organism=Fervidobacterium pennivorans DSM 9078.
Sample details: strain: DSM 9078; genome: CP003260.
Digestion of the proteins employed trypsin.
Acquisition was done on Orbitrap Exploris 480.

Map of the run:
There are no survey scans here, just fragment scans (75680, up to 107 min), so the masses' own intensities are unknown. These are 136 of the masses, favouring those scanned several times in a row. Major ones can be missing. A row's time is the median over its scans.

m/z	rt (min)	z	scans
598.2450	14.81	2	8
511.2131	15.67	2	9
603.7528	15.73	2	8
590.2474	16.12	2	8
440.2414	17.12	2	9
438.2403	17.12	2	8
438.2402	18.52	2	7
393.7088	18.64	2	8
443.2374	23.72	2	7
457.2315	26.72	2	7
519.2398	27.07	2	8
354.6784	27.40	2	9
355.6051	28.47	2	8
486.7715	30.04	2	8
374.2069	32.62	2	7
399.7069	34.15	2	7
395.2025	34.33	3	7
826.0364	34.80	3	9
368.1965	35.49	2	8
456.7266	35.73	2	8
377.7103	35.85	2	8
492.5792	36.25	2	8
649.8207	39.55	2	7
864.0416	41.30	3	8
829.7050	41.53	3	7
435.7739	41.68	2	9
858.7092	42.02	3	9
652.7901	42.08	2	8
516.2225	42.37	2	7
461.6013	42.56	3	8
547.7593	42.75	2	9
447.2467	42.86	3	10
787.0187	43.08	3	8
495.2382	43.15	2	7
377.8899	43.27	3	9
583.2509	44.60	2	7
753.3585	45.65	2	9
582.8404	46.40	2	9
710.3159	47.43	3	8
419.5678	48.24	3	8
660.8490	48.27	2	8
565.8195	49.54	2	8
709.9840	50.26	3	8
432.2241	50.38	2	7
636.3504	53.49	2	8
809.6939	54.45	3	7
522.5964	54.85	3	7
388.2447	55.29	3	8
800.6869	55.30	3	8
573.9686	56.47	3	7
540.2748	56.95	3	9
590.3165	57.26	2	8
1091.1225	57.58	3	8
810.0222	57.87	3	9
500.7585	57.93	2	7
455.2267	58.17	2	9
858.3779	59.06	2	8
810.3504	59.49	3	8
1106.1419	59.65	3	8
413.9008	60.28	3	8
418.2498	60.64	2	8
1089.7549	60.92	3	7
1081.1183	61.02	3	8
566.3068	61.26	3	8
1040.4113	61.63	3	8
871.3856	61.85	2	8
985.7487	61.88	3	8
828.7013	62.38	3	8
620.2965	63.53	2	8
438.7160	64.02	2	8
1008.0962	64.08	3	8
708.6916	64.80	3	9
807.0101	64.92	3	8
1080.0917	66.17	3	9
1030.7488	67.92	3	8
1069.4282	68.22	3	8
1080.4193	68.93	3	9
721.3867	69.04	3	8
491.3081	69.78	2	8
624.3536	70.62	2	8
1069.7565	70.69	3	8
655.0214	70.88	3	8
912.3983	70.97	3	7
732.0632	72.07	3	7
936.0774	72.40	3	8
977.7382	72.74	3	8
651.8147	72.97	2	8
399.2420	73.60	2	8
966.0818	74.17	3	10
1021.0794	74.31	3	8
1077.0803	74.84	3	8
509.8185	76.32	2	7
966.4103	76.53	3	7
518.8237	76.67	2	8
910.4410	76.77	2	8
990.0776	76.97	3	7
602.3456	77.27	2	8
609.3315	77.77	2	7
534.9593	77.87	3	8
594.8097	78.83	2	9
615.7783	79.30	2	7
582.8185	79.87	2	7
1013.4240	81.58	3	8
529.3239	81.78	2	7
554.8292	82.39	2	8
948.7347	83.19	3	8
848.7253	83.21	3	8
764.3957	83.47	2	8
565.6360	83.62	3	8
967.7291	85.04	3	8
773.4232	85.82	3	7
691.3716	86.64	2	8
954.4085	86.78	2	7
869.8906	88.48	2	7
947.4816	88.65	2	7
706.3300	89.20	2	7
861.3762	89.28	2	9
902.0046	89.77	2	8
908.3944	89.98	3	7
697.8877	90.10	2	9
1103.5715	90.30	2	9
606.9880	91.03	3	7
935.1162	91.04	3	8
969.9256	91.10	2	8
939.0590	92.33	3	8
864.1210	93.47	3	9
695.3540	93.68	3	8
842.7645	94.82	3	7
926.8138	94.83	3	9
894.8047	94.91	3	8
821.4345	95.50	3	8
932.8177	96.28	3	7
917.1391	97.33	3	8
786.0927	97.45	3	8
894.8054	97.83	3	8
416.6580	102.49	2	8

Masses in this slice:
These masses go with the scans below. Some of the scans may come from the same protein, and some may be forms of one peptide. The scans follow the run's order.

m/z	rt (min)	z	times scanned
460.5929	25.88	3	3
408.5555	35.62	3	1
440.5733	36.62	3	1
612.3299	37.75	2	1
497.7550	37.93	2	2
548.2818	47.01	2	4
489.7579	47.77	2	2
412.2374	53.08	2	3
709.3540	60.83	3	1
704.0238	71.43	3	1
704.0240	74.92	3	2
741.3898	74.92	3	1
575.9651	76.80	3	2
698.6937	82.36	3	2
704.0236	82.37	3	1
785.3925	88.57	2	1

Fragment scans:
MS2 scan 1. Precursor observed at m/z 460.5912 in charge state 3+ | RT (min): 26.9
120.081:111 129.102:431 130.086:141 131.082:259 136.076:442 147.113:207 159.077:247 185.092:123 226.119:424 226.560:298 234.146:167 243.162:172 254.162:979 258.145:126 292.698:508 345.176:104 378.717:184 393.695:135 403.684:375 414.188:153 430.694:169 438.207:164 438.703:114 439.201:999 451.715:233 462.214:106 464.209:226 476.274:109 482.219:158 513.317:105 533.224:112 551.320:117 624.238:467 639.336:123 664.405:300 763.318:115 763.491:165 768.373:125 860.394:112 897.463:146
Peak annotations: 147.113 = y1+, 234.146 = y2+, 476.274 = y4+, 639.336 = y5+, 768.373 = y6+, 513.317 = b4+, 129.102 = y1-H2O+, 130.086 = y1-NH3+, 345.176 = y3-H2O+, 136.076 = imm Y
ID: RKEVVEYLESK
P(correct): 99%
Other candidates: -

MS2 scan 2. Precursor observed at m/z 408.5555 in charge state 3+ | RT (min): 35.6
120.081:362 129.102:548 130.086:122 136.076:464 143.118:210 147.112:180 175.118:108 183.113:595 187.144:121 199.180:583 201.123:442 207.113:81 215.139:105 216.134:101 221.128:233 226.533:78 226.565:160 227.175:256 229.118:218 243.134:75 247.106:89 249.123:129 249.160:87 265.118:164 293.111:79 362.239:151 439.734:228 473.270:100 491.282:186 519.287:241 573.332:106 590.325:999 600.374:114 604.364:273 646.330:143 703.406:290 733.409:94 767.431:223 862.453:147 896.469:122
Peak annotations: 147.112 = y1+, 362.239 = y3+, 491.282 = y4+, 604.364 = y5+, 767.431 = y6+, 896.469 = y7+, 229.118 = b2+, 129.102 = y1-H2O+, 130.086 = y1-NH3+, 473.270 = y4-H2O+, 439.734 = y7-H2O++, 201.123 = a2+, 136.076 = imm Y
ID: EVVEYLESKK
P(correct): 99%
Other candidates: -

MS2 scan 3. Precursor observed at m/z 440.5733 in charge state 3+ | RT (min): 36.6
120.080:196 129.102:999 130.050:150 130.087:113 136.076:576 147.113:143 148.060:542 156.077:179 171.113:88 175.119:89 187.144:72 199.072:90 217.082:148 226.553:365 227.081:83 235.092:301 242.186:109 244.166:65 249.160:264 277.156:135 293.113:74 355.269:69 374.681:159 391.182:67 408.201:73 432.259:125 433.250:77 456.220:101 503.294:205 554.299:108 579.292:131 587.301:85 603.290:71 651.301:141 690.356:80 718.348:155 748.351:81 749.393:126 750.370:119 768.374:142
Peak annotations: no ion series assigned
ID: unidentified

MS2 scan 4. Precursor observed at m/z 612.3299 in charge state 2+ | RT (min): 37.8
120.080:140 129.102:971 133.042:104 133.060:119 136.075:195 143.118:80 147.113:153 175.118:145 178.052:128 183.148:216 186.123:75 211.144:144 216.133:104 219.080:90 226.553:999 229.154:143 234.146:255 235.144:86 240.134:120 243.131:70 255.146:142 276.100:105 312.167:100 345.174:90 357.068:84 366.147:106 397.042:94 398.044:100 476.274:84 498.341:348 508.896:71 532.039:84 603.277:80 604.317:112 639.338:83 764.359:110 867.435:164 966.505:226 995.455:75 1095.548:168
Relative to scan 1, this peptide measures about 156.11 Da lighter. Recurring here: that scan's y1+, y2+, y4+ and y5+.
Peak annotations: 147.113 = y1+, 234.146 = y2+, 476.274 = y4+, 639.338 = y5+, 867.435 = y7+, 966.505 = y8+, 1095.548 = y9+, 129.102 = y1-H2O+, 216.133 = y2-H2O+, 345.174 = y3-H2O+, 240.134 = b2-H2O+, 136.075 = imm Y
ID: KEVVEYLESK
P(correct): 99%
Other candidates: -

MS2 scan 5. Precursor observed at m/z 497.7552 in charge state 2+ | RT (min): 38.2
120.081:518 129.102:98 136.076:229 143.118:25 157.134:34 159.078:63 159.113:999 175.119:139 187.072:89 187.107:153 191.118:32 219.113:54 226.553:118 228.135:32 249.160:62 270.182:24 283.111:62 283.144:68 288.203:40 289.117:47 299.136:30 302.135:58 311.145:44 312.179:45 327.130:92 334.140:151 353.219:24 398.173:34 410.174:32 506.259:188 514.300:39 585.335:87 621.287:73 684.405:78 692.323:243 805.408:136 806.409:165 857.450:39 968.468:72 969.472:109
Peak annotations: 175.119 = y1+, 288.203 = y2+, 514.300 = y4+, 585.335 = y5+, 684.405 = y6+, 410.174 = b3+, 283.111 = a2+, 136.076 = imm Y
ID: M[Oxidation]YVAPELR
P(correct): 99%
Other candidates: -
Probable second peptide in the scan: SVDAFYIADGHHR (3+), giving 187.107 = b2+, 302.135 = b3+, 312.179 = y2+, 506.259 = y4+, 621.287 = y5+, 692.323 = y6+, 805.408 = y7+, 968.468 = y8+

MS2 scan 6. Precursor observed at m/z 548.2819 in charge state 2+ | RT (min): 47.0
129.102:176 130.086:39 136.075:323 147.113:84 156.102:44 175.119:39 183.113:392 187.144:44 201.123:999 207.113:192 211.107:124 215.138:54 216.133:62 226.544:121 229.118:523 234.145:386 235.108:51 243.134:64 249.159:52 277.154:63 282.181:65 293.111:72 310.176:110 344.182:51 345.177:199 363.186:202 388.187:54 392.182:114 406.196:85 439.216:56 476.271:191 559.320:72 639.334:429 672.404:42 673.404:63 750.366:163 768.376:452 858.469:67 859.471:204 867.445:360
Compared with scan 2, the neutral mass is about 128.10 Da lighter. Shared peaks include scan 2's b2+ and y1+. Moved by the same mass: that scan's y3+ to 234.145 (y2+ here), y4+ to 363.186 (y3+ here), y5+ to 476.271 (y4+ here), y6+ to 639.334 (y5+ here), y7+ to 768.376 (y6+ here).
Peak annotations: 147.113 = y1+, 234.145 = y2+, 363.186 = y3+, 476.271 = y4+, 639.334 = y5+, 768.376 = y6+, 867.445 = y7+, 229.118 = b2+, 129.102 = y1-H2O+, 130.086 = y1-NH3+, 216.133 = y2-H2O+, 345.177 = y3-H2O+, 750.366 = y6-H2O+, 211.107 = b2-H2O+, 310.176 = b3-H2O+, 439.216 = b4-H2O+, 201.123 = a2+, 215.138 = internal-LE-CO, 243.134 = internal-LE, 249.159 = internal-YL-CO, 277.154 = internal-YL, 293.111 = internal-EY, 388.187 = internal-EYL-H2O, 392.182 = internal-VEY, 406.196 = internal-EYL, 136.075 = imm Y
ID: EVVEYLESK
P(correct): 99%
Other candidates: -

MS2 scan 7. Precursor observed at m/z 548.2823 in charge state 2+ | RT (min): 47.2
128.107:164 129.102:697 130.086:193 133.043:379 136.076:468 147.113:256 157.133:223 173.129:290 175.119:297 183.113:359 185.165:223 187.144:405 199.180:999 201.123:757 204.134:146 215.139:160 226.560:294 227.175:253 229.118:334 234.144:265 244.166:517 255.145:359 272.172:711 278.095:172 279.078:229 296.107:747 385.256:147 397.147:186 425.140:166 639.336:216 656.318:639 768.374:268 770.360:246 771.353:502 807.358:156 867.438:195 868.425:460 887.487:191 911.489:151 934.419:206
The same precursor as scan 6 and at about the same time. Recurring here: scan 6's b2+, y1+, y2+, y5+, y6+ and y7+.
Peak annotations: 147.113 = y1+, 234.144 = y2+, 639.336 = y5+, 768.374 = y6+, 867.438 = y7+, 229.118 = b2+, 129.102 = y1-H2O+, 130.086 = y1-NH3+, 201.123 = a2+, 136.076 = imm Y
ID: EVVEYLESK
P(correct): 99%
Other candidates: -

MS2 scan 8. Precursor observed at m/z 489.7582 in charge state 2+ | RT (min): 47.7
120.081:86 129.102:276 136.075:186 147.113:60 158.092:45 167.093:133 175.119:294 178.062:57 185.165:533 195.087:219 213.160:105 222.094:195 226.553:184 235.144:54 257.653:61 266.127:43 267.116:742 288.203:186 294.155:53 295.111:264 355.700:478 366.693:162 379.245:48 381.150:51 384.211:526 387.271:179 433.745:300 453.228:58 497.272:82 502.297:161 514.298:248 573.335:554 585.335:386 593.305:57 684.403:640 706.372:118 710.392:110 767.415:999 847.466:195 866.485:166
Against scan 5, this peptide measures about 15.99 Da lighter. Recurring here: that scan's y1+, y2+, y4+, y5+ and y6+.
Peak annotations: 175.119 = y1+, 288.203 = y2+, 514.298 = y4+, 257.653 = y4++, 585.335 = y5+, 684.403 = y6+, 847.466 = y7+, 295.111 = b2+, 158.092 = y1-NH3+, 497.272 = y4-NH3+, 267.116 = a2+, 136.075 = imm Y
ID: MYVAPELR
P(correct): 99%
Other candidates: -

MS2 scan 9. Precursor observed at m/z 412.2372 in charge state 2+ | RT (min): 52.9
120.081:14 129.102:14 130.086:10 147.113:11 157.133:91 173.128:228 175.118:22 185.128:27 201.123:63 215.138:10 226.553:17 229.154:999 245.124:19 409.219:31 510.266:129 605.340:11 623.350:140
Peak annotations: 175.118 = y1+, 409.219 = y3+, 510.266 = y4+, 623.350 = y5+, 201.123 = b2+, 245.124 = y2-NH3+, 605.340 = y5-H2O+, 173.128 = a2+, 120.081 = imm F
ID: SLITFSR
P(correct): 99%
Other candidates: -

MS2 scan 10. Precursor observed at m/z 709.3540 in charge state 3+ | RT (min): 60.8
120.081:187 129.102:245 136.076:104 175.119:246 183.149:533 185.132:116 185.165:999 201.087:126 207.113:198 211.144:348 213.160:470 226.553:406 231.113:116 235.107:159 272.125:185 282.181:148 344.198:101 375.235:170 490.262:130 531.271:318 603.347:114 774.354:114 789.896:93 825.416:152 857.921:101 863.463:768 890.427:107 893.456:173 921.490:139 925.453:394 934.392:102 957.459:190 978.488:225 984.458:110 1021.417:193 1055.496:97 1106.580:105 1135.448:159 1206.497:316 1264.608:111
Peak annotations: 175.119 = y1+, 375.235 = y3+, 490.262 = y4+, 603.347 = y5+, 863.463 = y7+, 978.488 = y8+, 1106.580 = y9+, 957.459 = y16++, 213.160 = b2+, 925.453 = y16-CH4SO++, 185.165 = a2+, 272.125 = internal-AEA, 136.076 = imm Y
ID: VLAEALM[Oxidation]EM[Oxidation]KDPYIDTVR
P(correct): 90%
Other candidates: -

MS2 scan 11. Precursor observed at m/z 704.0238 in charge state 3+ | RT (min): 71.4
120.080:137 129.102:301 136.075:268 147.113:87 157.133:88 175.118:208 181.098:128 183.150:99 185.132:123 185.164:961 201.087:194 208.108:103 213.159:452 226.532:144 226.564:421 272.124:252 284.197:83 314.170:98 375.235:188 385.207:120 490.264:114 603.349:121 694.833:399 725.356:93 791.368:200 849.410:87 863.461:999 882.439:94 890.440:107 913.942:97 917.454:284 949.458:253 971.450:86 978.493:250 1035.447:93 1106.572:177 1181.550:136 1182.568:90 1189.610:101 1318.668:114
Against scan 10, the neutral mass is about 15.99 Da lighter. Shared peaks include that scan's b2+, y1+, y3+, y4+, y5+, y7+, y8+ and y9+. Moved by the same mass, divided by the ion's charge: scan 10's y16++ to 949.458.
Peak annotations: 175.118 = y1+, 375.235 = y3+, 490.264 = y4+, 603.349 = y5+, 863.461 = y7+, 978.493 = y8+, 1106.572 = y9+, 849.410 = y14++, 913.942 = y15++, 949.458 = y16++, 213.159 = b2+, 284.197 = b3+, 917.454 = y16-CH4SO++, 185.164 = a2+, 201.087 = internal-AE, 272.124 = internal-AEA, 314.170 = internal-LAE, 385.207 = internal-LAEA, 136.075 = imm Y
ID: VLAEALM[Oxidation]EMKDPYIDTVR
P(correct): 60%
Other candidates: VLAEALMEM[Oxidation]KDPYIDTVR - 35%
The peaks do not settle the modification site.

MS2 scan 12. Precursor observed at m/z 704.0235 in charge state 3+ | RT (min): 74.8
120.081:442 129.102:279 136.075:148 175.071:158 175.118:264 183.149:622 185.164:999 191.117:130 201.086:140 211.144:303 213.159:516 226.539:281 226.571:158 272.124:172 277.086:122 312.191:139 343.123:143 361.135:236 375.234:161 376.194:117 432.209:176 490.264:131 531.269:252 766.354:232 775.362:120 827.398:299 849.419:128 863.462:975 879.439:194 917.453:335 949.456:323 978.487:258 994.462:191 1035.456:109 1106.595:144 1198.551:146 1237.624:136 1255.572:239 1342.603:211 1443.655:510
Compared with scan 10, this peptide measures about 15.99 Da lighter. The peaks in common include scan 10's b2+, y1+, y3+, y4+, y7+ and y8+. Shifted by that mass, divided by the ion's charge: scan 10's y16++ to 949.456.
Peak annotations: 175.118 = y1+, 375.234 = y3+, 490.264 = y4+, 863.462 = y7+, 978.487 = y8+, 1237.624 = y10+, 849.419 = y14++, 949.456 = y16++, 213.159 = b2+, 917.453 = y16-CH4SO++, 185.164 = a2+, 272.124 = internal-AEA, 136.075 = imm Y
ID: VLAEALM[Oxidation]EMKDPYIDTVR
P(correct): 90%
Other candidates: VLAEALMEM[Oxidation]KDPYIDTVR - 5%
The peaks do not settle the modification site.

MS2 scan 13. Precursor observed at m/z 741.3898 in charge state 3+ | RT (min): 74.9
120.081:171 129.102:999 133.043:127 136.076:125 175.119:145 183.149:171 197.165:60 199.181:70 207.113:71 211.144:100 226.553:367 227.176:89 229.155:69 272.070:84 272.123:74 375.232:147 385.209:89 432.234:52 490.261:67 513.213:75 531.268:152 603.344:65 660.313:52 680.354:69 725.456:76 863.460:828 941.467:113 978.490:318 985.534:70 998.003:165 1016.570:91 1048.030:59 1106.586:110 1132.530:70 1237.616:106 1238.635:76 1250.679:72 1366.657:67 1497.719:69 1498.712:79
Relative to scan 10, this peptide measures about 96.11 Da heavier. Shared peaks include that scan's y1+, y3+, y4+, y5+, y7+, y8+ and y9+.
Peak annotations: 175.119 = y1+, 375.232 = y3+, 490.261 = y4+, 603.344 = y5+, 863.460 = y7+, 432.234 = y7++, 978.490 = y8+, 1106.586 = y9+, 1237.616 = y10+, 1366.657 = y11+, 1497.719 = y12+, 941.467 = y16++, 998.003 = y17++, 725.456 = b7+, 985.534 = b9+, 680.354 = b12++, 211.144 = b2-NH3+, 272.123 = internal-AEA, 385.209 = internal-LAEA, 136.076 = imm Y, 1498.712 = y12+ M+1
ID: KVLAEALMEMKDPYIDTVR
P(correct): 99%
Other candidates: -

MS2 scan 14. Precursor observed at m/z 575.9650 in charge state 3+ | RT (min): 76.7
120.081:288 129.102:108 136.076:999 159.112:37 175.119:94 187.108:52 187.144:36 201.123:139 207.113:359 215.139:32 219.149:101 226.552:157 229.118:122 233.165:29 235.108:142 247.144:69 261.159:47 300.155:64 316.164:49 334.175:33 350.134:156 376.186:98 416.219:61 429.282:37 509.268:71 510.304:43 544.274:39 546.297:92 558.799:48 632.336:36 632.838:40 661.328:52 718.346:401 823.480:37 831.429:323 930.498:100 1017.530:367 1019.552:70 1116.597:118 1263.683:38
Peak annotations: 175.119 = y1+, 546.297 = y4+, 661.328 = y5+, 718.346 = y6+, 831.429 = y7+, 416.219 = y7++, 930.498 = y8+, 1017.530 = y9+, 509.268 = y9++, 1116.597 = y10+, 558.799 = y10++, 632.336 = y11++, 235.108 = b2+, 350.134 = b3+, 207.113 = a2+, 159.112 = internal-VS-CO, 187.108 = internal-VS, 201.123 = internal-DI-CO, 219.149 = internal-FV-CO, 229.118 = internal-DI, 233.165 = internal-IF-CO, 247.144 = internal-FV, 261.159 = internal-IF, 300.155 = internal-ADI, 316.164 = internal-FVS-H2O, 334.175 = internal-FVS, 376.186 = internal-DIF, 120.081 = imm F, 136.076 = imm Y, 632.838 = y11++ M+1
ID: YADIFVSVLGDENKR
P(correct): 99%
Other candidates: -

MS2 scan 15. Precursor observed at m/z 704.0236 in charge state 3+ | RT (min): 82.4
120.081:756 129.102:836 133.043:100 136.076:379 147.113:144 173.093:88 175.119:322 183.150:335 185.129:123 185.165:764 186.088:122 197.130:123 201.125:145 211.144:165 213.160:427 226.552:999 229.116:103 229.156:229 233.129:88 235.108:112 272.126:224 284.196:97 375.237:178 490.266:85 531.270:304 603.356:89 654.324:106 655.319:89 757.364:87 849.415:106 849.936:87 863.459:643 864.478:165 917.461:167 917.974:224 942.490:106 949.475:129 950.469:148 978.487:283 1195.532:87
Same precursor as scan 12, but 8 min later. A modification may sit on another residue here, which would move the fragments between the two sites. Shared peaks include scan 12's b2+, y1+, y3+, y4+, y7+, y8+ and y14++.
Peak annotations: 175.119 = y1+, 375.237 = y3+, 490.266 = y4+, 603.356 = y5+, 863.459 = y7+, 978.487 = y8+, 757.364 = y12++, 849.415 = y14++, 213.160 = b2+, 284.196 = b3+, 185.165 = a2+, 272.126 = internal-AEA, 136.076 = imm Y
ID: VLAEALMEM[Oxidation]KDPYIDTVR
P(correct): 50%
Other candidates: VLAEALM[Oxidation]EMKDPYIDTVR - 45%
The peaks do not settle the modification site.

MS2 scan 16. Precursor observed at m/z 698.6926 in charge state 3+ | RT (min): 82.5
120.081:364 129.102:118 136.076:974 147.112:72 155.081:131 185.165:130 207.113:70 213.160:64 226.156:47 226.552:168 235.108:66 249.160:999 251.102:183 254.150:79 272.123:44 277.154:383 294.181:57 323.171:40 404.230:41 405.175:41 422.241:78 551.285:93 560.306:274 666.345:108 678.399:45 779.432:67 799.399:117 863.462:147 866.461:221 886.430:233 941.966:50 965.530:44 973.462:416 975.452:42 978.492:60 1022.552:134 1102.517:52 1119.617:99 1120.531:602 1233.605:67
Relative to scan 12, the neutral mass is about 15.99 Da lighter. The peaks in common include that scan's b2+, y7+ and y8+.
Peak annotations: 863.462 = y7+, 978.492 = y8+, 213.160 = b2+, 185.165 = a2+, 136.076 = imm Y
ID: VLAEALMEMKDPYIDTVR
P(correct): 60%
Other candidates: -
Probable second peptide in the scan: YLFSSTFEQFK (2+), giving 147.112 = y1+, 277.154 = b2+, 294.181 = y2+, 422.241 = y3+, 551.285 = y4+, 799.399 = y6+, 886.430 = y7+, 973.462 = y8+, 975.452 = b8+, 1120.531 = y9+

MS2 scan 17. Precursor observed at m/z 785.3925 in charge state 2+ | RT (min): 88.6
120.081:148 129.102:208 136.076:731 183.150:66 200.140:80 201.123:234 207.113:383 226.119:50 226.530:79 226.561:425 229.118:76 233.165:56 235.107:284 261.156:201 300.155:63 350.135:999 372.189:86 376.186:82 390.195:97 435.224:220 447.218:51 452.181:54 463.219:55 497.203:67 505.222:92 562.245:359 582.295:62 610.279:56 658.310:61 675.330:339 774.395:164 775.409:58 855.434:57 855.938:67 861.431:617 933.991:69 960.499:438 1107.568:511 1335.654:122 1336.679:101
Against scan 14, the neutral mass is about 156.10 Da lighter. The peaks in common include scan 14's b2+ and b3+. Moved by the same mass: that scan's y4+ to 390.195 (y3+ here), y5+ to 505.222 (y4+ here), y6+ to 562.245 (y5+ here), y7+ to 675.330 (y6+ here), y8+ to 774.395 (y7+ here).
Peak annotations: 261.156 = y2+, 390.195 = y3+, 505.222 = y4+, 562.245 = y5+, 675.330 = y6+, 774.395 = y7+, 861.431 = y8+, 960.499 = y9+, 1107.568 = y10+, 235.107 = b2+, 350.135 = b3+, 463.219 = b4+, 610.279 = b5+, 129.102 = y1-H2O+, 372.189 = y3-H2O+, 658.310 = y6-NH3+, 207.113 = a2+, 435.224 = a4+, 582.295 = a5+, 201.123 = internal-DI-CO, 229.118 = internal-DI, 300.155 = internal-ADI, 376.186 = internal-DIF, 120.081 = imm F, 136.076 = imm Y
ID: YADIFVSVLGDENK
P(correct): 99%
Other candidates: -

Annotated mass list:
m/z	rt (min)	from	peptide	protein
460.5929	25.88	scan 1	RKEVVEYLESK	rbfA
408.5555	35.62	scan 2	EVVEYLESKK	rbfA
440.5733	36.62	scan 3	unknown	-
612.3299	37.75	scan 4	KEVVEYLESK	rbfA
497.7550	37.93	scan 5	M[Oxidation]YVAPELR	rbfA
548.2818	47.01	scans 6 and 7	EVVEYLESK	rbfA
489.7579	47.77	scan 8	MYVAPELR	rbfA
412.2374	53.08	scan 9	SLITFSR	rbfA
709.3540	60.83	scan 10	VLAEALM[Oxidation]EM[Oxidation]KDPYIDTVR	rbfA
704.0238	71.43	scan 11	VLAEALM[Oxidation]EMKDPYIDTVR (site uncertain)	rbfA
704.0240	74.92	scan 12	VLAEALM[Oxidation]EMKDPYIDTVR (site uncertain)	rbfA
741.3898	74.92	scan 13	KVLAEALMEMKDPYIDTVR	rbfA
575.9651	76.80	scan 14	YADIFVSVLGDENKR	rbfA
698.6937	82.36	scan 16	VLAEALMEMKDPYIDTVR (uncertain)	rbfA, if the peptide is right
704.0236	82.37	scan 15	VLAEALMEM[Oxidation]KDPYIDTVR (site uncertain)	rbfA
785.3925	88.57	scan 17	YADIFVSVLGDENK	rbfA

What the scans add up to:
- Scans 1, 2, 4, 5, 6, 7, 8, 9, 10, 11, 12, 13, 14, 15 and 17: 10 peptides of Ribosome-binding factor A (rbfA, H9UA09). These scans cover residues 16-41, 50-75 and 88-95 of its 125 residues. Scan 16 may belong here too.